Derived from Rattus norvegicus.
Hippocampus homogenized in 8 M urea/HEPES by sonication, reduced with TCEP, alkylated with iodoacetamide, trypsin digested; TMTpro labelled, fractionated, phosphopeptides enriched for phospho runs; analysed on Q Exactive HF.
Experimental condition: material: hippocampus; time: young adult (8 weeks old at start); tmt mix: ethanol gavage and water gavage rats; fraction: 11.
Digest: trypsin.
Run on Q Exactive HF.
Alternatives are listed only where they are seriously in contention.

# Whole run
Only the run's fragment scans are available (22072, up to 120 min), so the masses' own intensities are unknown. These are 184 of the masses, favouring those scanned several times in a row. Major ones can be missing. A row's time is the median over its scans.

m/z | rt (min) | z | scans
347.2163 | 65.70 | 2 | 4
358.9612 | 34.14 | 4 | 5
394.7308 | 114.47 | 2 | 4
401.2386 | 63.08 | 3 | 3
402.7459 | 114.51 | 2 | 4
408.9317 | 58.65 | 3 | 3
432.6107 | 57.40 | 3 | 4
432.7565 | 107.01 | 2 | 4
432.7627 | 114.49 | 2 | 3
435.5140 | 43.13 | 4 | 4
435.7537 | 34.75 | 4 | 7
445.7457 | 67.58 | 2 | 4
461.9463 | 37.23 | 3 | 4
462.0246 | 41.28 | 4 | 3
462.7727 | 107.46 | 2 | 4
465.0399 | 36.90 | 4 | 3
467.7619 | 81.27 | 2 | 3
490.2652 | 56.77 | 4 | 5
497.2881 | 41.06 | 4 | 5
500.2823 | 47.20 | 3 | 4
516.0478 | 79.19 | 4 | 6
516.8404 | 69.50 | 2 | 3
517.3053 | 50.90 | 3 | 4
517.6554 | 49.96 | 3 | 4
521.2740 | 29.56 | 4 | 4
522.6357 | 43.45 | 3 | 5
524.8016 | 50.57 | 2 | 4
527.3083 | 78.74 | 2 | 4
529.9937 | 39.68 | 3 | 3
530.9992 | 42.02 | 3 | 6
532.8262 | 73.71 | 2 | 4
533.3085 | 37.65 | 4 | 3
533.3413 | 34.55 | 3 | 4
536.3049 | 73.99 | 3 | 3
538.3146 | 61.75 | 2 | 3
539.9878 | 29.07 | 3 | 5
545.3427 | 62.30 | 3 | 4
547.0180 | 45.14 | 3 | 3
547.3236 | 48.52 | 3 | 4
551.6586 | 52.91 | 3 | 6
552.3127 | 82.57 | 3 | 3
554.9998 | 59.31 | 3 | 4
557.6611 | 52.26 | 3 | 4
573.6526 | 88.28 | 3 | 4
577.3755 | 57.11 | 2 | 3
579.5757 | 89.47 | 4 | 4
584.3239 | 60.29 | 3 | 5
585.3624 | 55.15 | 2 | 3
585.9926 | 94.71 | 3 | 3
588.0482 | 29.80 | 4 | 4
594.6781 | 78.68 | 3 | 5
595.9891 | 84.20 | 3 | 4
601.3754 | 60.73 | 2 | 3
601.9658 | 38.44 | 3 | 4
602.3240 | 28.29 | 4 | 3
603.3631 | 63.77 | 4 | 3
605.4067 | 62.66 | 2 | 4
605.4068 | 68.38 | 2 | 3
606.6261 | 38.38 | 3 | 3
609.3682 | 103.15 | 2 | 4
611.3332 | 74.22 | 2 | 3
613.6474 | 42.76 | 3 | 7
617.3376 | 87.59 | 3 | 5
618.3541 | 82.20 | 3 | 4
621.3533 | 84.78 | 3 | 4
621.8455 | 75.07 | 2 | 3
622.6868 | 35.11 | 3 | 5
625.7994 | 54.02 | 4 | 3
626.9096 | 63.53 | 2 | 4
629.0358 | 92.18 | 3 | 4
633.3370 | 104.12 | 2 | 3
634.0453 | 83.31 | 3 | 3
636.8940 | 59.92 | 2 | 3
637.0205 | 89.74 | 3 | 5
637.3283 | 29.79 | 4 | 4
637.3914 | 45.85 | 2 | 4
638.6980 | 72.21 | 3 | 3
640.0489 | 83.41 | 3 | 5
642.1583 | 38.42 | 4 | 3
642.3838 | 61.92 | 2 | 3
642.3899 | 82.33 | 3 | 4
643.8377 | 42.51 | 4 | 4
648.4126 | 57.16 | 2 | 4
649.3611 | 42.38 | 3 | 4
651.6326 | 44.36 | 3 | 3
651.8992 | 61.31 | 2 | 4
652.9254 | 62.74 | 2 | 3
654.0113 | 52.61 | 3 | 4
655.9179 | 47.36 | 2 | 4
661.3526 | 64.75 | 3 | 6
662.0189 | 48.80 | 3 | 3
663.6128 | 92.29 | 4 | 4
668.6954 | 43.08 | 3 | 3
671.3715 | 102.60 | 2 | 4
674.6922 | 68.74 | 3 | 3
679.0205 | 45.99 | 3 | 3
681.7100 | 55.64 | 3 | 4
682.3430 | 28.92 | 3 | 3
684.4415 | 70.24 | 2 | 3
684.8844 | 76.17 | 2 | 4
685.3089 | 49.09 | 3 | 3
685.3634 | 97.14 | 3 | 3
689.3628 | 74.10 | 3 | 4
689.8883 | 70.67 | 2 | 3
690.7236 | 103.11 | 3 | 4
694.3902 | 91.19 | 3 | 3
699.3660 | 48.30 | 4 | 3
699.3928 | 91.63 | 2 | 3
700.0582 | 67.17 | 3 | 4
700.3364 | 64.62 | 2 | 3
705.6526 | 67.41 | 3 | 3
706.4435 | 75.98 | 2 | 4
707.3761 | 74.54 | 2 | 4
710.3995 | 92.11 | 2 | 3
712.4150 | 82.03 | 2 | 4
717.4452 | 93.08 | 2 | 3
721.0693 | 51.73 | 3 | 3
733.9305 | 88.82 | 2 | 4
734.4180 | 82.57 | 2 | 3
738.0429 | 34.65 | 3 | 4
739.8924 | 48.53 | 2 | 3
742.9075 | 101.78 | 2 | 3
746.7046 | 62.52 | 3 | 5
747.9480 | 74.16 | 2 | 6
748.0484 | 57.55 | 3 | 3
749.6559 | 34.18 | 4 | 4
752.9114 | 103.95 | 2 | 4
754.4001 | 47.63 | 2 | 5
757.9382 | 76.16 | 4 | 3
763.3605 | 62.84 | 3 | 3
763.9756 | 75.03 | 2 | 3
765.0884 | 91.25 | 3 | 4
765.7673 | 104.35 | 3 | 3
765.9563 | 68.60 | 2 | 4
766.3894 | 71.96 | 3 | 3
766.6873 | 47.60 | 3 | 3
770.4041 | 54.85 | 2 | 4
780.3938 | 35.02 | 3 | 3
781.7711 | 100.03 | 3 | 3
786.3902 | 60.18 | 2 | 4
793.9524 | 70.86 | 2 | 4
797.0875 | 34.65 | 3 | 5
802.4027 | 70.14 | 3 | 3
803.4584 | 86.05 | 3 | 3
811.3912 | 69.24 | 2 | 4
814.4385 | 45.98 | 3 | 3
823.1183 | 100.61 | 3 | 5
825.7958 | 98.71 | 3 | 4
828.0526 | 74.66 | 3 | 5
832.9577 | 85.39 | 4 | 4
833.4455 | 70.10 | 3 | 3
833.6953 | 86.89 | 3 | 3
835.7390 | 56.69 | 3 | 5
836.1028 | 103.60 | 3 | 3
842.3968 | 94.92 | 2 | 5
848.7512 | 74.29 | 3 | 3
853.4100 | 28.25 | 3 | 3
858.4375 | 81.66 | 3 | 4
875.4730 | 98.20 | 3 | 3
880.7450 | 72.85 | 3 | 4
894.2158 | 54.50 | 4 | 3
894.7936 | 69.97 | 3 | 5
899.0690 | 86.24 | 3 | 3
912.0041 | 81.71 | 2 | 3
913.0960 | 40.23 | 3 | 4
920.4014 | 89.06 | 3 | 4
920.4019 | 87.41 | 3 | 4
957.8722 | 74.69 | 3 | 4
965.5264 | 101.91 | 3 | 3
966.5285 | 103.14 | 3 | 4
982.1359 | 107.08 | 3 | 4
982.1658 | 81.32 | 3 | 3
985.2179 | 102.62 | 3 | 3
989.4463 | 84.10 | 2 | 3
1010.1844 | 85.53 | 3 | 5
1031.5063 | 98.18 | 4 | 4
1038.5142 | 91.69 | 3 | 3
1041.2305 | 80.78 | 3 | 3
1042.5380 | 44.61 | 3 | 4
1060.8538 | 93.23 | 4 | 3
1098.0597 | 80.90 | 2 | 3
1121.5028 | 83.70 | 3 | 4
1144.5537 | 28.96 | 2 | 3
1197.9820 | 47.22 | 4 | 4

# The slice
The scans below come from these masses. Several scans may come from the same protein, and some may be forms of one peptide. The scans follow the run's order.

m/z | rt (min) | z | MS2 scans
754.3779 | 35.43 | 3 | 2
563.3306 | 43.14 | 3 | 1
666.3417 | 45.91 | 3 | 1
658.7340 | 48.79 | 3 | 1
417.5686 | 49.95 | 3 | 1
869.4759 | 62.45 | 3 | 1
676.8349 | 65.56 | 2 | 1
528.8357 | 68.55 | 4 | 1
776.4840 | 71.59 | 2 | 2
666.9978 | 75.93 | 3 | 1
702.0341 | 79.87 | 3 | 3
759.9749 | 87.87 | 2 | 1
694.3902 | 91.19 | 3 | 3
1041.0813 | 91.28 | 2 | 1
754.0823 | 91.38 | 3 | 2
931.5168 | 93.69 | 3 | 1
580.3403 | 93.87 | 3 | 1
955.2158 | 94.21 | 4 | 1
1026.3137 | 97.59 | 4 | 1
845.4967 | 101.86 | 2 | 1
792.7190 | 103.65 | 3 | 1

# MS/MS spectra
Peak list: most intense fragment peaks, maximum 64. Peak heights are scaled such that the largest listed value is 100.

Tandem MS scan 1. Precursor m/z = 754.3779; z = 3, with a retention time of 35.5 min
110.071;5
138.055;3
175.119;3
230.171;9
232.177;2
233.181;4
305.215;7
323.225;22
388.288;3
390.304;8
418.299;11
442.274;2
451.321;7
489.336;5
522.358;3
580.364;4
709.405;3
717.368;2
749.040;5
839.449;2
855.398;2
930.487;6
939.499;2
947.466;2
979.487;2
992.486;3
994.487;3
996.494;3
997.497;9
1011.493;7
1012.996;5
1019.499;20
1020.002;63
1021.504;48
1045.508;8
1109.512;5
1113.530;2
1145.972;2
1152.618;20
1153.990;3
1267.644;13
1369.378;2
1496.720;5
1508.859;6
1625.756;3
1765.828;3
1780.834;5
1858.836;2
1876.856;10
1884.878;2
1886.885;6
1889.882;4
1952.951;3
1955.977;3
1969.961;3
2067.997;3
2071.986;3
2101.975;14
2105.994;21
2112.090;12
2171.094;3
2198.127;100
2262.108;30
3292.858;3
Suggested sequence: (tmtpro)-IAM(ox)ENDDGRTEEEK(tmtpro)
ID confidence: 0.99
Close rivals: n/a
Protein: Ataxin 2-like (Atxn2l, A0A0G2JYE0)
Labelled peaks: 305.215 is tag ion, 390.304 is a1, 418.299 is b1, 451.321 is y1, 489.336 is b2, 580.364 is y2, 709.405 is y3, 930.487 is b6-CH4SO, 939.499 is y5, 994.487 is b6, 1045.508 is b7-CH4SO, 1109.512 is b7, 1152.618 is y7, 1267.644 is y8, 1496.720 is y10, 1625.756 is y11

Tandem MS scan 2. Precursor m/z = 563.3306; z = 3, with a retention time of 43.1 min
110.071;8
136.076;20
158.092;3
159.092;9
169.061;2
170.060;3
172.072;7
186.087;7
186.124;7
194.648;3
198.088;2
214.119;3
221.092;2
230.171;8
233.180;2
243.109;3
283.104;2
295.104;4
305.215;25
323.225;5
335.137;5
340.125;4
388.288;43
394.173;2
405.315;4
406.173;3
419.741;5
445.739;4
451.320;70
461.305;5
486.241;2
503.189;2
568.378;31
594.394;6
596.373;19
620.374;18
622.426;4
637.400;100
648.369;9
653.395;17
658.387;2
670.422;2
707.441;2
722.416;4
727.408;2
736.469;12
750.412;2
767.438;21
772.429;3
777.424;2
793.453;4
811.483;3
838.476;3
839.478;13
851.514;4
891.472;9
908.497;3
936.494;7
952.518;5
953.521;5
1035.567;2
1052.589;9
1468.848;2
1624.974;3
Suggested sequence: K(tmtpro)YGNANVWK(tmtpro)
ID confidence: 0.90
Close rivals: n/a
Protein: Serine/threonine-protein phosphatase 2A catalytic subunit alpha isoform (Ppp2ca, P63331) (or a close relative)
Labelled peaks: 136.076 is immonium Y, 158.092 is int(NA-CO), 159.092 is immonium W, 172.072 is int(GN), 186.087 is int(NA), 186.124 is int(NV-CO), 214.119 is int(NV), 221.092 is int(YG), 243.109 is int(GNA), 305.215 is tag ion, 335.137 is int(YGN), 405.315 is a1, 406.173 is int(YGNA), 419.741 is b5++, 451.320 is y1, 568.378 is a2, 596.373 is b2, 620.374 is y2-NH3, 637.400 is y2, 653.395 is b3, 736.469 is y3, 750.412 is b4-NH3, 767.438 is b4, 838.476 is b5, 952.518 is b6, 953.521 is b6 isotope

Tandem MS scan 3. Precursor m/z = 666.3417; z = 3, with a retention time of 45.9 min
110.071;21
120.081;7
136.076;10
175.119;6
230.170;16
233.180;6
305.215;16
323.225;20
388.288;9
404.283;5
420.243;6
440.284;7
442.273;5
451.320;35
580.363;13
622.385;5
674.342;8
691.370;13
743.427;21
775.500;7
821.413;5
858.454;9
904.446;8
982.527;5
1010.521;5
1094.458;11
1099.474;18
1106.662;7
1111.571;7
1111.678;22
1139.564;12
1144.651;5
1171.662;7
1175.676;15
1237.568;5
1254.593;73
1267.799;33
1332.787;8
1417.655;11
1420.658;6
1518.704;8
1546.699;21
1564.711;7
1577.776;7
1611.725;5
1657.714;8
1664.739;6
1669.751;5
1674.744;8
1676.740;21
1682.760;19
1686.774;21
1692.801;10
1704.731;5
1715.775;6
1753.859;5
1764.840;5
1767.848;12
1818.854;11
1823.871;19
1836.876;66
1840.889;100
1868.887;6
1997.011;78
Suggested sequence: (tmtpro)-DRDFTAEDYEK(tmtpro)
ID confidence: 0.99
Close rivals: n/a
Protein: Inositol hexakisphosphate and diphosphoinositol-pentakisphosphate kinase (Ppip5k2, A0ABK0LQY2)
Labelled peaks: 120.081 is immonium F, 136.076 is immonium Y, 305.215 is tag ion, 420.243 is b1, 451.320 is y1, 580.363 is y2, 674.342 is b3-NH3, 691.370 is b3, 743.427 is y3, 821.413 is b4-NH3, 858.454 is y4, 982.527 is a6, 1010.521 is b6, 1111.571 is a7, 1139.564 is b7, 1237.568 is b8-NH3, 1254.593 is b8, 1417.655 is b9, 1518.704 is a10, 1546.699 is b10, 1577.776 is y10, 1997.011 is precursor

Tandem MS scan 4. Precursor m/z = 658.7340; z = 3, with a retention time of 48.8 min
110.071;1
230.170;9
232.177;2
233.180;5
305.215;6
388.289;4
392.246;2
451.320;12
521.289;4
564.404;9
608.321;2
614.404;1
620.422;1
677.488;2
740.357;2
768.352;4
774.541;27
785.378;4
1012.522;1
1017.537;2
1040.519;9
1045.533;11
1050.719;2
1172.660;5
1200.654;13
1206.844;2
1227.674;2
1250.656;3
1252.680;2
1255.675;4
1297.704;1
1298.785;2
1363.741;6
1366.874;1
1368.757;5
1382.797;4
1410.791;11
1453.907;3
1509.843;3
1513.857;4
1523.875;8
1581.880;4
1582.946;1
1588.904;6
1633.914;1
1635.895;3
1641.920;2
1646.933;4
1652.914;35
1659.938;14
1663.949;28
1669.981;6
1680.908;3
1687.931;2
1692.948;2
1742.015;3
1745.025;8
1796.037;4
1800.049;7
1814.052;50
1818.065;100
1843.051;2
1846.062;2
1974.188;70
Suggested sequence: (tmtpro)-SESC(cam)K(tmtpro)PILK(tmtpro)
ID confidence: 0.99
Close rivals: n/a
Protein: Syntaxin binding protein 5L (Stxbp5l, D3ZU84)
Labelled peaks: 305.215 is tag ion, 392.246 is b1, 451.320 is y1, 521.289 is b2, 564.404 is y2, 608.321 is b3, 677.488 is y3, 740.357 is a4, 768.352 is b4, 774.541 is y4, 1172.660 is a5, 1200.654 is b5, 1206.844 is y5, 1297.704 is b6, 1366.874 is y6, 1382.797 is a7, 1410.791 is b7, 1453.907 is y7, 1523.875 is b8, 1582.946 is y8, 1974.188 is precursor

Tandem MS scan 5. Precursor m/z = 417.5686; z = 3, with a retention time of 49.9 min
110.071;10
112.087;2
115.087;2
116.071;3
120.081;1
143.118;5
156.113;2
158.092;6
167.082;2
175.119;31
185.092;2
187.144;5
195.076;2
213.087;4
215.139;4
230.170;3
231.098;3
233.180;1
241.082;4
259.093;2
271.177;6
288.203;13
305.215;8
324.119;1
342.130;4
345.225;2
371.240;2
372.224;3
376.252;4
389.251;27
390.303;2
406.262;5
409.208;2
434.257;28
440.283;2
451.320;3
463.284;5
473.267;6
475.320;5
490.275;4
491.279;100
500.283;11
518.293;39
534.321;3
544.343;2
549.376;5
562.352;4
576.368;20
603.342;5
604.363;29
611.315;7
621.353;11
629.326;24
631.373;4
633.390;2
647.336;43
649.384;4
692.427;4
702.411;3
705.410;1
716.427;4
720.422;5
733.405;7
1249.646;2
Suggested sequence: (tmtpro)-EGLEETLR
ID confidence: 0.99
Close rivals: n/a
Protein: Neurofilament light polypeptide (Nefl, P19527)
Labelled peaks: 112.087 is immonium R-NH3, 158.092 is y1-NH3, 175.119 is y1, 187.144 is int(TL-CO), 213.087 is int(ET-H2O), 215.139 is int(TL), 231.098 is int(ET), 241.082 is int(EE-H2O), 259.093 is int(EE), 271.177 is y2-NH3, 288.203 is y2, 305.215 is tag ion, 371.240 is y3-H2O, 372.224 is y3-NH3, 389.251 is y3, 406.262 is a1, 434.257 is b1, 463.284 is a2, 473.267 is b2-H2O, 491.279 is b2, 500.283 is y4-H2O, 518.293 is y4, 576.368 is a3, 604.363 is b3, 629.326 is y5-H2O, 647.336 is y5, 705.410 is a4, 733.405 is b4

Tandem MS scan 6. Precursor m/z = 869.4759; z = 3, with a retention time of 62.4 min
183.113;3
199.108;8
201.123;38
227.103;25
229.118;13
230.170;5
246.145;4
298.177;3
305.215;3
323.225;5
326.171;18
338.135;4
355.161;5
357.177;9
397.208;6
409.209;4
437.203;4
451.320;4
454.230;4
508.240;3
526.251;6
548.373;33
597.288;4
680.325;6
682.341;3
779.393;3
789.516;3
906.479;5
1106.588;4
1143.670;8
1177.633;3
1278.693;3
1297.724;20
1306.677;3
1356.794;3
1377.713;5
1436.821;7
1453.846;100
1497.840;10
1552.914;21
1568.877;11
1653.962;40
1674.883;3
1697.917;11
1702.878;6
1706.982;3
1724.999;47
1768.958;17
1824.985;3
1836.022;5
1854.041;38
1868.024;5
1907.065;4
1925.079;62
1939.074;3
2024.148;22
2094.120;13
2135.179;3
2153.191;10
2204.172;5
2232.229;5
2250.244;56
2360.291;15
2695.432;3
Suggested sequence: DIQPEVAEATVPGRPGAELQPK(tmtpro)
ID confidence: 0.99
Close rivals: n/a
Protein: Mitochondrial proton/calcium exchanger protein (Letm1, Q5XIN6)
Labelled peaks: 199.108 is int(PE-CO), 201.123 is a2, 227.103 is int(PE), 229.118 is b2, 298.177 is int(TVP), 305.215 is tag ion, 326.171 is int(PEV), 355.161 is int(QPE), 357.177 is b3, 397.208 is int(PEVA), 437.203 is b4-NH3, 451.320 is y1, 454.230 is b4, 526.251 is int(PEVAE), 548.373 is y2, 597.288 is int(PEVAEA), 682.341 is b6, 789.516 is y4, 1143.670 is y8, 1356.794 is y10, 1436.821 is y11-NH3, 1453.846 is y11, 1552.914 is y12, 1653.962 is y13, 1706.982 is y14-H2O, 1724.999 is y14, 1836.022 is y15-H2O, 1854.041 is y15, 1907.065 is y16-H2O, 1925.079 is y16, 2024.148 is y17, 2135.179 is y18-H2O, 2153.191 is y18, 2232.229 is y19-H2O, 2250.244 is y19, 2360.291 is y20-H2O

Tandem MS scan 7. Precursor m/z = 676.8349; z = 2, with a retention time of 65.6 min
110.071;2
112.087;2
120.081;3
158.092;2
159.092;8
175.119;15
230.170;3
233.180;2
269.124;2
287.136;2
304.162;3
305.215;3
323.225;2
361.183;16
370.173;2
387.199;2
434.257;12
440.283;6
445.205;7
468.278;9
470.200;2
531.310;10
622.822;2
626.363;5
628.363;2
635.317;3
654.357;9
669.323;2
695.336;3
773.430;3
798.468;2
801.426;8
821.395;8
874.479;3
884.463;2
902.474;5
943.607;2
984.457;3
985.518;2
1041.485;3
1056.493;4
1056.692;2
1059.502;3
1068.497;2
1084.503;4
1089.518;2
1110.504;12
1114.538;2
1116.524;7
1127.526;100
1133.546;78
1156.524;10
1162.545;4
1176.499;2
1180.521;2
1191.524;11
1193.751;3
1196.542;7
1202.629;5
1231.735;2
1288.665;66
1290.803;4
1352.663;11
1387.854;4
Suggested sequence: (tmtpro)-YWFTM(ox)ER
ID confidence: 0.99
Close rivals: n/a
Protein: V-type proton ATPase subunit S1 (Atp6ap1, O54715)
Labelled peaks: 112.087 is immonium R-NH3, 120.081 is immonium F, 158.092 is y1-NH3, 159.092 is immonium W, 175.119 is y1, 287.136 is y2-NH3, 304.162 is y2, 305.215 is tag ion, 387.199 is y3-CH4SO, 440.283 is a1, 468.278 is b1, 626.363 is a2, 635.317 is y5-CH4SO, 654.357 is b2, 773.430 is a3, 801.426 is b3, 821.395 is y6-CH4SO, 874.479 is a4, 884.463 is b4-H2O, 902.474 is b4, 1352.663 is precursor

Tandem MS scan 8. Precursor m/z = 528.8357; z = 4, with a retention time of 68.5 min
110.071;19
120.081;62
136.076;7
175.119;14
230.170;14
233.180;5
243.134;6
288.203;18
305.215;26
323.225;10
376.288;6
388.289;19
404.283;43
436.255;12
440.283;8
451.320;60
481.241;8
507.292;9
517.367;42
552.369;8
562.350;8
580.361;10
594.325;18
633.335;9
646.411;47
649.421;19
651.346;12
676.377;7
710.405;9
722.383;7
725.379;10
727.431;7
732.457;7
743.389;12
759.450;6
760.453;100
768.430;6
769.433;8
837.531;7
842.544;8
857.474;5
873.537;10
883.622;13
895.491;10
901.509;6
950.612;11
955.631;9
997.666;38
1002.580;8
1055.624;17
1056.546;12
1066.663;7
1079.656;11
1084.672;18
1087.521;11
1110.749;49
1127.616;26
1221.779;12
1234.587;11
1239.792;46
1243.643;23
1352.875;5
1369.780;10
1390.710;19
Suggested sequence: (tmtpro)-VLENIELNK(tmtpro)K(tmtpro)
ID confidence: 0.99
Close rivals: n/a
Protein: Eukaryotic translation initiation factor 3 subunit L (Eif3l, A0A8I5ZLD0)
Labelled peaks: 243.134 is int(LE), 305.215 is tag ion, 376.288 is a1, 404.283 is b1, 451.320 is y1, 517.367 is b2, 646.411 is b3, 732.457 is a4, 760.453 is b4, 873.537 is b5, 883.622 is y2, 997.666 is y3, 1002.580 is b6, 1110.749 is y4, 1221.779 is y5-H2O, 1239.792 is y5, 1352.875 is y6
Probable co-eluting peptide: (tmtpro)-MAGSAFDFENMK(tmtpro)R/4 at m/z 528.78, with 175.119 is y1, 507.292 is b2, 651.346 is b4, 722.383 is b5, 1243.643 is y7, 1390.710 is y8

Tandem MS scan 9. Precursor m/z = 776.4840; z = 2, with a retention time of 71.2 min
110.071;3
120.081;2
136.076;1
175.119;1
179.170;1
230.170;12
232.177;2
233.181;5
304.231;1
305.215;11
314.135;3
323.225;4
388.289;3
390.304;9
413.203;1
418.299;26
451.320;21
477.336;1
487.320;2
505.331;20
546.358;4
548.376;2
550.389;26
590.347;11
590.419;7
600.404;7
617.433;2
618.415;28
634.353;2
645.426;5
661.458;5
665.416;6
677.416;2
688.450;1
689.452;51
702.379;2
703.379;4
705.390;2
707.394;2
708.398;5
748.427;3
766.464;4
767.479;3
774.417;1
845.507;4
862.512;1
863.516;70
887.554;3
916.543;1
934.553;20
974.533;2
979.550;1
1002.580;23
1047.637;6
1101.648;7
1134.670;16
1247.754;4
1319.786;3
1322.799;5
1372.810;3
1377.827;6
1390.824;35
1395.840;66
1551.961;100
Suggested sequence: (tmtpro)-LSLAPTDVK(tmtpro)
ID confidence: 0.99
Close rivals: n/a
Protein: Ataxin 2-like (Atxn2l, A0A0G2JYE0)
Labelled peaks: 305.215 is tag ion, 314.135 is int(PTD), 390.304 is a1, 413.203 is int(PTDV), 418.299 is b1, 451.320 is y1, 477.336 is a2, 487.320 is b2-H2O, 505.331 is b2, 550.389 is y2, 590.419 is a3, 600.404 is b3-H2O, 618.415 is b3, 661.458 is a4, 665.416 is y3, 689.452 is b4, 766.464 is y4, 767.479 is precursor-H2O++, 845.507 is y5-H2O, 863.516 is y5, 887.554 is b6, 916.543 is y6-H2O, 934.553 is y6, 1002.580 is b7, 1047.637 is y7, 1101.648 is b8, 1134.670 is y8, 1551.961 is precursor

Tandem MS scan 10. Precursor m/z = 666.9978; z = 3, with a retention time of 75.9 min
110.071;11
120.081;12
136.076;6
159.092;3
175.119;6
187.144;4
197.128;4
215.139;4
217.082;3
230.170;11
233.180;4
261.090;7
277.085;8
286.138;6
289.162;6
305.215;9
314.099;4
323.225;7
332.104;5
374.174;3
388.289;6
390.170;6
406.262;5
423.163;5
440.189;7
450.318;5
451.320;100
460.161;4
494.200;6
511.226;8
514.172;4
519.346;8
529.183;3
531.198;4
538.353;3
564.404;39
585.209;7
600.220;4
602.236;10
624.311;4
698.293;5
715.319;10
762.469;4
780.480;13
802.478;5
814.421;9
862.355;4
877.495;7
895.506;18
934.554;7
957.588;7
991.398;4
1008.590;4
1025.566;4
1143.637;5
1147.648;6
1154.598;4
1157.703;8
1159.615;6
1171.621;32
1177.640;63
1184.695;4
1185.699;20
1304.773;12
Suggested sequence: C(cam)GNQAAIM(ox)ELDDTLK(tmtpro)
ID confidence: 0.99
Close rivals: n/a
Protein: Serine/threonine-protein phosphatase 2A catalytic subunit alpha isoform (Ppp2ca, P63331) (or a close relative)
Labelled peaks: 305.215 is tag ion, 332.104 is b3, 390.170 is int(IM(ox)E), 451.320 is y1, 460.161 is b4, 514.172 is b5-NH3, 531.198 is b5, 564.404 is y2, 585.209 is b6-NH3, 602.236 is b6, 698.293 is b7-NH3, 715.319 is b7, 762.469 is y4-H2O, 780.480 is y4, 862.355 is b8, 877.495 is y5-H2O, 895.506 is y5, 991.398 is b9, 1008.590 is y6

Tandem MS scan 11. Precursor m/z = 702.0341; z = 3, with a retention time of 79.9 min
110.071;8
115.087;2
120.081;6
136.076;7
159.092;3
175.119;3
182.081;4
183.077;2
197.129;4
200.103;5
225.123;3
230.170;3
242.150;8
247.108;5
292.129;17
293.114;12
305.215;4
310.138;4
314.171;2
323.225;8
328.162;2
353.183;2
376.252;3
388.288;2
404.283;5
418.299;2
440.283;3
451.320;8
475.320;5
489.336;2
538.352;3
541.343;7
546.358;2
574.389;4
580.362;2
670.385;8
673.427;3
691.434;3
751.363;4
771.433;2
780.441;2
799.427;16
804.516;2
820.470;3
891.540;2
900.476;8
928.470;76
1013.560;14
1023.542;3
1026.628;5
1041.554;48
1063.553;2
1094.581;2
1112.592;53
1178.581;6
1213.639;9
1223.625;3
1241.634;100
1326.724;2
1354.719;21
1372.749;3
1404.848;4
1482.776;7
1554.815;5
Suggested sequence: (tmtpro)-VHEEEIAELQAQIQY
ID confidence: 0.99
Close rivals: n/a
Protein: Neurofilament light polypeptide (Nefl, P19527)
Labelled peaks: 110.071 is immonium H, 136.076 is immonium Y, 182.081 is y1, 200.103 is int(QA), 242.150 is int(LQ), 292.129 is y2-H2O, 293.114 is y2-NH3, 305.215 is tag ion, 310.138 is y2, 314.171 is int(EIA), 328.162 is int(QAQ), 404.283 is b1, 541.343 is b2, 670.385 is b3, 771.433 is a4, 799.427 is b4, 900.476 is a5, 928.470 is b5, 1013.560 is a6, 1023.542 is b6-H2O, 1041.554 is b6, 1094.581 is b7-H2O, 1112.592 is b7, 1213.639 is a8, 1223.625 is b8-H2O, 1241.634 is b8, 1326.724 is a9, 1354.719 is b9, 1482.776 is b10

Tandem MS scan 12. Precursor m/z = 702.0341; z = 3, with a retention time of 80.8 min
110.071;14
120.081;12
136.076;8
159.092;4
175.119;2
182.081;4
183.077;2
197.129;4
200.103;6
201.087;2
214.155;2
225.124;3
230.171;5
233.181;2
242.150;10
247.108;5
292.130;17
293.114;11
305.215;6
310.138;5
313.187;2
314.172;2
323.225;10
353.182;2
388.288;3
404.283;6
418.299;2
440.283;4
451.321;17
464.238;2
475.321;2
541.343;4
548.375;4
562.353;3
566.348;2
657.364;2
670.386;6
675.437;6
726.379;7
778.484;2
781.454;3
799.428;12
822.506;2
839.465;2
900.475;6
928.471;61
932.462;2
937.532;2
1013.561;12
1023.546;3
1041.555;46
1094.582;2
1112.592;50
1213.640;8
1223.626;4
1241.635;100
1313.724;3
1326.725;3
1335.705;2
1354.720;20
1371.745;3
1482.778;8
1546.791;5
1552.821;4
Same precursor as scan 11. Recurring here: that scan's b5, b6, b7, b8, b9, b10, y1 and y2.
Suggested sequence: (tmtpro)-VHEEEIAELQAQIQY
ID confidence: 0.99
Close rivals: n/a
Protein: Neurofilament light polypeptide (Nefl, P19527)
Labelled peaks: 110.071 is immonium H, 136.076 is immonium Y, 182.081 is y1, 183.077 is int(AE-H2O), 200.103 is int(QA), 201.087 is int(AE), 214.155 is int(LQ-CO), 242.150 is int(LQ), 292.130 is y2-H2O, 293.114 is y2-NH3, 305.215 is tag ion, 310.138 is y2, 313.187 is int(LQA), 314.172 is int(EIA), 404.283 is b1, 541.343 is b2, 670.386 is b3, 799.428 is b4, 900.475 is a5, 928.471 is b5, 1013.561 is a6, 1023.546 is b6-H2O, 1041.555 is b6, 1094.582 is b7-H2O, 1112.592 is b7, 1213.640 is a8, 1223.626 is b8-H2O, 1241.635 is b8, 1326.725 is a9, 1354.720 is b9, 1482.778 is b10

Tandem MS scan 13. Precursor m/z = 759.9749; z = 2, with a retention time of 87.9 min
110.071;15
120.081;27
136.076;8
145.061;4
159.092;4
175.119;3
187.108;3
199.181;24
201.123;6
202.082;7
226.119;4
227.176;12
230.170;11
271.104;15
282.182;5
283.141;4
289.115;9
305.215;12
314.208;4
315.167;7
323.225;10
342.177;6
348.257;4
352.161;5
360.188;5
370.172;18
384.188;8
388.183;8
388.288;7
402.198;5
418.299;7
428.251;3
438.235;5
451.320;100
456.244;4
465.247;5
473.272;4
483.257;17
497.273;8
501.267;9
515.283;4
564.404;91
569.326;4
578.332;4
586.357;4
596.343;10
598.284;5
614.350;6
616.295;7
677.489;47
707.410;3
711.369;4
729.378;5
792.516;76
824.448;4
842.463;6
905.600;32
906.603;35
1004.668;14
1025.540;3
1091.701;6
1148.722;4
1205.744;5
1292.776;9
Suggested sequence: LLSGGSVLDIIK(tmtpro)
ID confidence: 0.99
Close rivals: n/a
Protein: Serine/threonine-protein kinase OSR1 (Oxsr1, A0A8I5ZNK2)
Labelled peaks: 145.061 is int(SG), 187.108 is int(SV), 199.181 is a2, 201.123 is int(LS), 202.082 is int(SGG), 227.176 is b2, 289.115 is int(SGGS), 305.215 is tag ion, 314.208 is b3, 315.167 is int(LSGG), 428.251 is b5, 451.320 is y1, 497.273 is b6-H2O, 515.283 is b6, 564.404 is y2, 586.357 is a7, 596.343 is b7-H2O, 614.350 is b7, 677.489 is y3, 792.516 is y4, 824.448 is b9-H2O, 842.463 is b9, 905.600 is y5, 906.603 is y5 isotope, 1004.668 is y6, 1091.701 is y7, 1148.722 is y8, 1205.744 is y9, 1292.776 is y10

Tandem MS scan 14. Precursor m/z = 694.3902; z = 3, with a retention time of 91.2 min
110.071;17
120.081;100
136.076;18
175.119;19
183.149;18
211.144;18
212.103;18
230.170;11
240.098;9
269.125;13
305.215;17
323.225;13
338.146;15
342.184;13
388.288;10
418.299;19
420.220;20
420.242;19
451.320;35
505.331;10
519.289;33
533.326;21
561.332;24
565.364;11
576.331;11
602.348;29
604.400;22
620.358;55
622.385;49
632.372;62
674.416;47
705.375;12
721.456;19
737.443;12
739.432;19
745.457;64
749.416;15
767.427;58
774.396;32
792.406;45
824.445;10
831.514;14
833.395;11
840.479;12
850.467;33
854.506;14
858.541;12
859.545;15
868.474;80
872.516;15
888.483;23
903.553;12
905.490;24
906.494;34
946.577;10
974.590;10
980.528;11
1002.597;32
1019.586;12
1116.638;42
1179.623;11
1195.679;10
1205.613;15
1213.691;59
Suggested sequence: (tmtpro)-DLSFTPNGSLILVSASR
ID confidence: 0.99
Close rivals: n/a
Protein: WD repeat and SOCS box-containing protein 2 (Wsb2, A6J1N7)
Labelled peaks: 120.081 is immonium F, 175.119 is y1, 212.103 is int(PN), 269.125 is int(PNG), 305.215 is tag ion, 420.220 is y4, 420.242 is b1, 505.331 is a2, 519.289 is y5, 533.326 is b2, 602.348 is b3-H2O, 620.358 is b3, 632.372 is y6, 739.432 is a4, 745.457 is y7, 749.416 is b4-H2O, 767.427 is b4, 840.479 is a5, 850.467 is b5-H2O, 858.541 is y8, 868.474 is b5, 1002.597 is y10, 1116.638 is y11, 1195.679 is y12-H2O, 1205.613 is b9-H2O, 1213.691 is y12

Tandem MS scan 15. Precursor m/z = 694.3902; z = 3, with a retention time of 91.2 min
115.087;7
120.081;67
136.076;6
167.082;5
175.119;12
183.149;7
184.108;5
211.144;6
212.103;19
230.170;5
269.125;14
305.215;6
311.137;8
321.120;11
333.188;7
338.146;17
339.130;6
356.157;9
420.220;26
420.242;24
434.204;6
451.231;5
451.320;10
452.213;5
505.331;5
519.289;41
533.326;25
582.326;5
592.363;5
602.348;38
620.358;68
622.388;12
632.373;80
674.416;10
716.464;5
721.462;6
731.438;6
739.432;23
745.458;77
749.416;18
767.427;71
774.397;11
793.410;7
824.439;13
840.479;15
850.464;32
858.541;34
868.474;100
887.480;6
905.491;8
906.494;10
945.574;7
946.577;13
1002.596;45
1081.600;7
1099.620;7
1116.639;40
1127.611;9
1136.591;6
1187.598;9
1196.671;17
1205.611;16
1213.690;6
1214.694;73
Same precursor as scan 14 and at about the same time. The peaks in common include scan 14's y4, y5, y6, y7, y8, y10, y11 and y12.
Suggested sequence: (tmtpro)-DLSFTPNGSLILVSASR
ID confidence: 0.99
Close rivals: n/a
Protein: WD repeat and SOCS box-containing protein 2 (Wsb2, A6J1N7)
Labelled peaks: 120.081 is immonium F, 175.119 is y1, 184.108 is int(PN-CO), 212.103 is int(PN), 269.125 is int(PNG), 305.215 is tag ion, 333.188 is y3, 356.157 is int(PNGS), 420.220 is y4, 420.242 is b1, 505.331 is a2, 519.289 is y5, 533.326 is b2, 582.326 is int(PNGSLI), 592.363 is a3, 602.348 is b3-H2O, 620.358 is b3, 632.373 is y6, 739.432 is a4, 745.458 is y7, 749.416 is b4-H2O, 767.427 is b4, 840.479 is a5, 850.464 is b5-H2O, 858.541 is y8, 868.474 is b5, 945.574 is y9, 1002.596 is y10, 1099.620 is y11-NH3, 1116.639 is y11, 1136.591 is b8, 1196.671 is y12-NH3, 1205.611 is b9-H2O, 1213.690 is y12

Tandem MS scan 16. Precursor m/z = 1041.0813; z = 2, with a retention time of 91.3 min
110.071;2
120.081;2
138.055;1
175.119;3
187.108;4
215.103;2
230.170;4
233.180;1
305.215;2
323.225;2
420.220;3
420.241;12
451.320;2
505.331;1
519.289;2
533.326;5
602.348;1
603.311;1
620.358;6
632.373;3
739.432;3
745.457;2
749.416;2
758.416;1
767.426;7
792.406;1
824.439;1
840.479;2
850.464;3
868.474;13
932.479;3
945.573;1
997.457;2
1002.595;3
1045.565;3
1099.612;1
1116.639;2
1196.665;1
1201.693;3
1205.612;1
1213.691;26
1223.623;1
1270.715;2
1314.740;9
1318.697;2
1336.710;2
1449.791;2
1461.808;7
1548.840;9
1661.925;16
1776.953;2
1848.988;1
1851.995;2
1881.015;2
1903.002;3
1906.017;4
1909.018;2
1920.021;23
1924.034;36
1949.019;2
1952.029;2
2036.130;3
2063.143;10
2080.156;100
The same neutral mass as scan 14, at another charge and at about the same time. Recurring here: that scan's y1, y4, y5, y6, y7, y10, y11 and y12.
Suggested sequence: (tmtpro)-DLSFTPNGSLILVSASR
ID confidence: 0.99
Close rivals: n/a
Protein: WD repeat and SOCS box-containing protein 2 (Wsb2, A6J1N7)
Labelled peaks: 120.081 is immonium F, 175.119 is y1, 305.215 is tag ion, 420.220 is y4, 420.241 is b1, 505.331 is a2, 519.289 is y5, 533.326 is b2, 602.348 is b3-H2O, 620.358 is b3, 632.373 is y6, 739.432 is a4, 745.457 is y7, 749.416 is b4-H2O, 767.426 is b4, 840.479 is a5, 850.464 is b5-H2O, 868.474 is b5, 945.573 is y9, 1002.595 is y10, 1099.612 is y11-NH3, 1116.639 is y11, 1196.665 is y12-NH3, 1205.612 is b9-H2O, 1213.691 is y12, 1223.623 is b9, 1314.740 is y13, 1318.697 is b10-H2O, 1336.710 is b10, 1449.791 is b11, 1461.808 is y14, 1548.840 is y15

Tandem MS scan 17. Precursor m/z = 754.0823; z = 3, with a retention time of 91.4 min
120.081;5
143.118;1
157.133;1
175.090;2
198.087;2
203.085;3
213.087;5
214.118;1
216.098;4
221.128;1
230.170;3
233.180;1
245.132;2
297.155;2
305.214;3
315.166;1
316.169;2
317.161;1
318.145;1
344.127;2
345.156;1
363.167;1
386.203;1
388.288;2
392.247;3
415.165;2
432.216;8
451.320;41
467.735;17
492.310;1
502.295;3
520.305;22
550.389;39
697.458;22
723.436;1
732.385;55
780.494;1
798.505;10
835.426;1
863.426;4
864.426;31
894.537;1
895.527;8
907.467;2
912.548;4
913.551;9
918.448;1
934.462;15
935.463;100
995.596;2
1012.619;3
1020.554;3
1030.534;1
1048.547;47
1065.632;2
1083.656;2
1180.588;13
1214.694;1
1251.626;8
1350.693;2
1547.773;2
Suggested sequence: (tmtpro)-SQPDMAIMAVNTFVK(tmtpro)
ID confidence: 0.99
Close rivals: n/a
Protein: AP-1 complex subunit beta-1 (Ap1b1, P52303)
Labelled peaks: 120.081 is immonium F, 175.090 is int(MA-CO), 198.087 is int(NT-H2O), 203.085 is int(MA), 213.087 is int(PD), 214.118 is int(VN), 216.098 is int(NT), 245.132 is int(IM), 297.155 is int(VNT-H2O), 305.214 is tag ion, 315.166 is int(VNT), 316.169 is int(MAI), 344.127 is int(PDM), 345.156 is int(NTF-H2O), 363.167 is int(NTF), 386.203 is int(AVNT), 392.247 is b1, 415.165 is int(PDMA), 451.320 is y1, 492.310 is a2, 502.295 is b2-H2O, 520.305 is b2, 550.389 is y2, 697.458 is y3, 732.385 is b4, 780.494 is y4-H2O, 798.505 is y4, 835.426 is a5, 863.426 is b5, 894.537 is y5-H2O, 895.527 is y5-NH3, 912.548 is y5, 934.462 is b6, 1065.632 is y7-NH3

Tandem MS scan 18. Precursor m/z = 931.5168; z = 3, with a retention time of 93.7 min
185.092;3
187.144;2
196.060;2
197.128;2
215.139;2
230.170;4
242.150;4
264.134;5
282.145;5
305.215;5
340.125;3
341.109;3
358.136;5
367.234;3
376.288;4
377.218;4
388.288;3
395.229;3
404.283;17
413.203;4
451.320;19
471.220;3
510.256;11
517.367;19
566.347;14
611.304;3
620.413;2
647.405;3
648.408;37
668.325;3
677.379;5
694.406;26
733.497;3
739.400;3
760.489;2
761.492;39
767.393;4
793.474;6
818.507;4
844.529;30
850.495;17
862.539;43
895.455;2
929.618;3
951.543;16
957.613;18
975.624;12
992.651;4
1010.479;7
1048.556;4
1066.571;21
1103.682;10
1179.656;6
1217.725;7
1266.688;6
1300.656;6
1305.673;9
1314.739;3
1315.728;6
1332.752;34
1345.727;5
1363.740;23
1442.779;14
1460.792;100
Suggested sequence: (tmtpro)-VLMLTLQNDPPSLDTGVQDK(tmtpro)
ID confidence: 0.99
Close rivals: n/a
Protein: Serine/threonine-protein kinase OSR1 (Oxsr1, A0A8I5ZNK2)
Labelled peaks: 185.092 is int(PS), 187.144 is int(LT-CO), 197.128 is int(LT-H2O), 215.139 is int(LT), 242.150 is int(LQ), 264.134 is int(PPS-H2O), 282.145 is int(PPS), 305.215 is tag ion, 358.136 is int(QND), 376.288 is a1, 395.229 is int(PPSL), 404.283 is b1, 413.203 is int(PSLD), 451.320 is y1, 471.220 is int(LQND), 510.256 is int(PPSLD), 517.367 is b2, 566.347 is y2, 611.304 is int(PPSLDT), 620.413 is a3, 648.408 is b3, 677.379 is y3-NH3, 694.406 is y3, 733.497 is a4, 761.492 is b4, 793.474 is y4, 844.529 is b5-H2O, 850.495 is y5, 862.539 is b5, 951.543 is y6, 957.613 is b6-H2O, 975.624 is b6, 1048.556 is y7-H2O, 1066.571 is y7, 1103.682 is b7, 1179.656 is y8, 1217.725 is b8, 1266.688 is y9, 1314.739 is b9-H2O, 1315.728 is b9-NH3, 1332.752 is b9, 1345.727 is y10-H2O, 1363.740 is y10, 1442.779 is y11-H2O, 1460.792 is y11

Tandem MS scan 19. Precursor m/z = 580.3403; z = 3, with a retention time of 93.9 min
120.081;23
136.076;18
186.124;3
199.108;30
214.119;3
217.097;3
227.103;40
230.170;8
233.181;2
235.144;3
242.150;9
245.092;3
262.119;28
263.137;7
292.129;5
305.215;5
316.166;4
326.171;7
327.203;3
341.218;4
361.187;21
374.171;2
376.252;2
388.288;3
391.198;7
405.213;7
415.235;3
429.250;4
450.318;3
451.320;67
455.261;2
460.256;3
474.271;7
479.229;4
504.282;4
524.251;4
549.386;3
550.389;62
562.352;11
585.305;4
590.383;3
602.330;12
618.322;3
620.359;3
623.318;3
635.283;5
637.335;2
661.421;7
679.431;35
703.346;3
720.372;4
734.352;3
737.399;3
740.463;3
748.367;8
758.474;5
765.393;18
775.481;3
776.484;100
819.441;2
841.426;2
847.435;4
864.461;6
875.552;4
Suggested sequence: FNVLQYVVPEVK(tmtpro)
ID confidence: 0.99
Close rivals: n/a
Protein: Eukaryotic translation initiation factor 3 subunit A (Eif3a, Q1JU68)
Labelled peaks: 120.081 is immonium F, 136.076 is immonium Y, 186.124 is int(NV-CO), 199.108 is int(PE-CO), 214.119 is int(NV), 227.103 is int(PE), 235.144 is int(YV-CO), 242.150 is int(LQ), 245.092 is b2-NH3, 262.119 is b2, 263.137 is int(YV), 292.129 is int(QY), 305.215 is tag ion, 326.171 is int(VPE), 327.203 is int(NVL), 341.218 is int(VLQ), 361.187 is b3, 391.198 is int(QYV), 405.213 is int(LQY), 451.320 is y1, 455.261 is int(NVLQ), 474.271 is b4, 504.282 is int(VLQY), 550.389 is y2, 585.305 is b5-NH3, 602.330 is b5, 661.421 is y3-H2O, 679.431 is y3, 737.399 is a6, 748.367 is b6-NH3, 758.474 is y4-H2O, 765.393 is b6, 776.484 is y4, 847.435 is b7-NH3, 864.461 is b7, 875.552 is y5

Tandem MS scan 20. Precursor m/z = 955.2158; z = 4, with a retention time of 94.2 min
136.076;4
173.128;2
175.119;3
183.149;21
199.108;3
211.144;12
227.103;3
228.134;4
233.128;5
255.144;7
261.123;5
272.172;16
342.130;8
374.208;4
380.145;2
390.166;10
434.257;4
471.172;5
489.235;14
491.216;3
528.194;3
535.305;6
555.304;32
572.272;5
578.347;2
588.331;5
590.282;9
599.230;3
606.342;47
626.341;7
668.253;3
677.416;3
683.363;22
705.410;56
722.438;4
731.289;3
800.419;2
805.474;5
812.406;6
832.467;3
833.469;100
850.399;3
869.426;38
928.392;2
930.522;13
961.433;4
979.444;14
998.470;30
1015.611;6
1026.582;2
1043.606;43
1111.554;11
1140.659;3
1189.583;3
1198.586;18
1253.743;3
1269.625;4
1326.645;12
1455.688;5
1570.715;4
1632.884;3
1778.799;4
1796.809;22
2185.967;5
Suggested sequence: (tmtpro)-ETAVQPLPLYDTPYEPEDEGASLEGEGAPWPR
ID confidence: 0.99
Close rivals: n/a
Protein: Src homology 2 domain containing F (Shf, F1M4K0)
Labelled peaks: 136.076 is immonium Y, 175.119 is y1, 183.149 is int(PL-CO), 199.108 is int(TP), 211.144 is int(PL), 227.103 is int(EP), 228.134 is int(VQ), 233.128 is int(PY-CO), 255.144 is y2-NH3, 261.123 is int(PY), 272.172 is y2, 342.130 is int(PED), 374.208 is int(PLY), 380.145 is int(YDT), 390.166 is int(PYE), 434.257 is b1, 471.172 is int(EPED), 489.235 is int(PLYD), 491.216 is int(TPYE), 528.194 is int(PEDEG), 535.305 is b2, 555.304 is y4, 578.347 is a3, 588.331 is b3-H2O, 590.282 is int(PLYDT), 599.230 is int(PEDEGA), 606.342 is b3, 626.341 is y5, 677.416 is a4, 683.363 is y6, 705.410 is b4, 731.289 is int(PYEPED), 805.474 is a5, 812.406 is y7, 833.469 is b5, 869.426 is y8, 930.522 is b6, 998.470 is y9, 1015.611 is a7, 1026.582 is b7-NH3, 1043.606 is b7, 1111.554 is y10, 1140.659 is b8, 1198.586 is y11, 1253.743 is b9, 1269.625 is y12, 1326.645 is y13, 1455.688 is y14, 1570.715 is y15, 1632.884 is b12, 1778.799 is y17-H2O, 1796.809 is y17, 2185.967 is y20

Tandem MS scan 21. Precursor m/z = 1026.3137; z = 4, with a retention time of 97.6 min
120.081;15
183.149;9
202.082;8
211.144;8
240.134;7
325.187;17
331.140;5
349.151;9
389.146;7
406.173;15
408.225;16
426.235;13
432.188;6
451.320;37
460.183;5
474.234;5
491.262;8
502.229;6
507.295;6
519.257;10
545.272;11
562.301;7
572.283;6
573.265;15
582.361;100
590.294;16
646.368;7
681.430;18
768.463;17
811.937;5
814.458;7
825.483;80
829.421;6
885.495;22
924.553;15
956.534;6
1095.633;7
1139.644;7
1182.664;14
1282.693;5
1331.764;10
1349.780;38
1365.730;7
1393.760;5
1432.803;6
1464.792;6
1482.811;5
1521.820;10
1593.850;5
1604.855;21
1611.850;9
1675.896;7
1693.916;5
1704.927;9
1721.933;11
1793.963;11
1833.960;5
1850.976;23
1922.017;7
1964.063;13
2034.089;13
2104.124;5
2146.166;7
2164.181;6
Suggested sequence: NSFGLAPAAPLQVHAPLSPNQTVEISLPLNTVGSVMK(tmtpro)
ID confidence: 0.90
Close rivals: n/a
Protein: AP-1 complex subunit beta-1 (Ap1b1, P52303)
Labelled peaks: 120.081 is immonium F, 183.149 is int(PL-CO), 202.082 is b2, 211.144 is int(PL), 240.134 is int(APA), 325.187 is int(PLN), 331.140 is b3-H2O, 349.151 is b3, 389.146 is b4-NH3, 406.173 is b4, 426.235 is int(PLNT), 451.320 is y1, 491.262 is a5, 502.229 is b5-NH3, 519.257 is b5, 562.301 is a6, 572.283 is b6-H2O, 573.265 is b6-NH3, 582.361 is y2, 590.294 is b6, 646.368 is int(PLQVHA), 681.430 is y3, 768.463 is y4, 825.483 is y5, 829.421 is b9, 924.553 is y6, 1139.644 is y8, 1331.764 is y10-H2O, 1349.780 is y10

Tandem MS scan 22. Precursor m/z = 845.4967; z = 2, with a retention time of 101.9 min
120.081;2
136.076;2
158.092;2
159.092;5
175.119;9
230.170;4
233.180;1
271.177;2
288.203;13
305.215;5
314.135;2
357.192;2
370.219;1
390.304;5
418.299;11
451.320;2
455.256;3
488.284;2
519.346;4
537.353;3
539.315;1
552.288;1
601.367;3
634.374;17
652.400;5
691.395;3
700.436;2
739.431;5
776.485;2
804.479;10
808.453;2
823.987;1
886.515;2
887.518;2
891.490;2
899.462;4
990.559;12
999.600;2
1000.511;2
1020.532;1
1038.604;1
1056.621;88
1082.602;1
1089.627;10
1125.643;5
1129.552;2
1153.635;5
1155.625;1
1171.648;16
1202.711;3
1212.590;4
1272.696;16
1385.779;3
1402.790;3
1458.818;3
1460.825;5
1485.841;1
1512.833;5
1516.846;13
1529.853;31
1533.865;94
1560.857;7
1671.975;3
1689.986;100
Suggested sequence: (tmtpro)-LTN(deam)GIWVLAELR
ID confidence: 0.99
Close rivals: n/a
Protein: AP-1 complex subunit beta-1 (Ap1b1, P52303)
Labelled peaks: 158.092 is y1-NH3, 159.092 is immonium W, 175.119 is y1, 271.177 is y2-NH3, 288.203 is y2, 305.215 is tag ion, 357.192 is int(GIW), 390.304 is a1, 418.299 is b1, 488.284 is y4, 519.346 is b2, 601.367 is y5, 634.374 is b3, 691.395 is b4, 700.436 is y6, 776.485 is a5, 804.479 is b5, 886.515 is y7, 990.559 is b6, 999.600 is y8, 1038.604 is y9-H2O, 1056.621 is y9, 1089.627 is b7, 1153.635 is y10-H2O, 1171.648 is y10, 1202.711 is b8, 1272.696 is y11, 1402.790 is b10, 1689.986 is precursor

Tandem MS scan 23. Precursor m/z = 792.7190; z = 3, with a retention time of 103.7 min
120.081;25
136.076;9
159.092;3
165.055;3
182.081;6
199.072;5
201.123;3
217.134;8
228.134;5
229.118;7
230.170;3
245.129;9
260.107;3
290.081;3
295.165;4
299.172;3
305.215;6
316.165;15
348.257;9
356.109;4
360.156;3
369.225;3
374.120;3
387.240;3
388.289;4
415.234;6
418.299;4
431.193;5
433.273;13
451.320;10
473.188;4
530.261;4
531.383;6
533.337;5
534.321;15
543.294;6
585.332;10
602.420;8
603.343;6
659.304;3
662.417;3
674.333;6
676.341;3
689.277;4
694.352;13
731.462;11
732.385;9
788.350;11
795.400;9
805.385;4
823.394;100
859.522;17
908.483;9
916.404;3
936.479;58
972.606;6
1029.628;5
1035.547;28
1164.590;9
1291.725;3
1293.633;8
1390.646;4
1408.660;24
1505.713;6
Suggested sequence: (tmtpro)-QTC(cam)EIVEEDPFAVQMIY
ID confidence: 0.99
Close rivals: n/a
Protein: Syntaxin binding protein 5L (Stxbp5l, D3ZU84)
Labelled peaks: 120.081 is immonium F, 136.076 is immonium Y, 182.081 is y1, 201.123 is int(VE-CO), 217.134 is int(PF-CO), 228.134 is int(VQ), 229.118 is int(VE), 245.129 is int(PF), 260.107 is int(QM), 290.081 is int(C(cam)E), 295.165 is y2, 299.172 is int(AVQ), 305.215 is tag ion, 316.165 is int(PFA), 356.109 is int(EED-H2O), 360.156 is int(DPF), 374.120 is int(EED), 415.234 is int(PFAV), 431.193 is int(DPFA), 433.273 is b1, 473.188 is int(VEED), 534.321 is b2, 543.294 is int(PFAVQ), 674.333 is int(PFAVQM), 676.341 is b3-H2O, 694.352 is b3, 795.400 is a4, 805.385 is b4-H2O, 823.394 is b4, 908.483 is a5, 936.479 is b5, 1035.547 is b6, 1164.590 is b7, 1293.633 is b8, 1390.646 is b9-H2O, 1408.660 is b9, 1505.713 is b10

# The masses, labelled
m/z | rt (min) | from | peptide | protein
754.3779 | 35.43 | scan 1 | (tmtpro)-IAM(ox)ENDDGRTEEEK(tmtpro) | Atxn2l
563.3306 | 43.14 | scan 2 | K(tmtpro)YGNANVWK(tmtpro) | Ppp2ca (or a close relative)
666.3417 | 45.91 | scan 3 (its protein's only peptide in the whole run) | (tmtpro)-DRDFTAEDYEK(tmtpro) | Ppip5k2 (rests on one peptide)
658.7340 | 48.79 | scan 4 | (tmtpro)-SESC(cam)K(tmtpro)PILK(tmtpro) | Stxbp5l
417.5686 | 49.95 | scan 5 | (tmtpro)-EGLEETLR | Nefl
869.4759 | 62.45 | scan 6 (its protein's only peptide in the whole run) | DIQPEVAEATVPGRPGAELQPK(tmtpro) | Letm1 (rests on one peptide)
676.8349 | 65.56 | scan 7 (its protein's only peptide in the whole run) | (tmtpro)-YWFTM(ox)ER | Atp6ap1 (rests on one peptide)
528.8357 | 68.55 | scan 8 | (tmtpro)-VLENIELNK(tmtpro)K(tmtpro) | Eif3l
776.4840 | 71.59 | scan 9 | (tmtpro)-LSLAPTDVK(tmtpro) | Atxn2l
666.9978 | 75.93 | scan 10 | C(cam)GNQAAIM(ox)ELDDTLK(tmtpro) | Ppp2ca (or a close relative)
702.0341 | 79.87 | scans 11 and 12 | (tmtpro)-VHEEEIAELQAQIQY | Nefl
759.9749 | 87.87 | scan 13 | LLSGGSVLDIIK(tmtpro) | Oxsr1
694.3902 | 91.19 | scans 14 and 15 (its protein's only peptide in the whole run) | (tmtpro)-DLSFTPNGSLILVSASR | Wsb2 (rests on one peptide)
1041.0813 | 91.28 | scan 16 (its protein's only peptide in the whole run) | (tmtpro)-DLSFTPNGSLILVSASR | Wsb2 (rests on one peptide)
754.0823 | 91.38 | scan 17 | (tmtpro)-SQPDMAIMAVNTFVK(tmtpro) | Ap1b1
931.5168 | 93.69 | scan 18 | (tmtpro)-VLMLTLQNDPPSLDTGVQDK(tmtpro) | Oxsr1
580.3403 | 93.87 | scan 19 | FNVLQYVVPEVK(tmtpro) | Eif3a
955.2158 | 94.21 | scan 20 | (tmtpro)-ETAVQPLPLYDTPYEPEDEGASLEGEGAPWPR | Shf
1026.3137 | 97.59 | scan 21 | NSFGLAPAAPLQVHAPLSPNQTVEISLPLNTVGSVMK(tmtpro) | Ap1b1
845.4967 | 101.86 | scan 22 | (tmtpro)-LTN(deam)GIWVLAELR | Ap1b1
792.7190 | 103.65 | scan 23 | (tmtpro)-QTC(cam)EIVEEDPFAVQMIY | Stxbp5l

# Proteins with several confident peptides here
- Scans 1 and 9: 2 peptides of Ataxin 2-like (Atxn2l, A0A0G2JYE0). These scans cover residues 311-324 and 496-504 of its 1096 residues.
- Scans 2 and 10: 2 peptides of Serine/threonine-protein phosphatase 2A catalytic subunit alpha isoform (Ppp2ca, P63331). These scans cover residues 136-144 and 269-283 of its 309 residues. Each could also come from a close relative.
- Scans 4 and 23: 2 peptides of Syntaxin binding protein 5L (Stxbp5l, D3ZU84). These scans cover residues 301-309 and 504-520 of its 1185 residues.
- Scans 5, 11 and 12: 2 peptides of Neurofilament light polypeptide (Nefl, P19527). These scans cover residues 165-172 and 226-240 of its 542 residues.
- Scans 13 and 18: 2 peptides of Serine/threonine-protein kinase OSR1 (Oxsr1, A0A8I5ZNK2). These scans cover residues 94-105 and 235-254 of its 528 residues.
- Scans 17, 21 and 22: 3 peptides of AP-1 complex subunit beta-1 (Ap1b1, P52303). These scans cover residues 79-93, 772-808 and 905-916 of its 949 residues.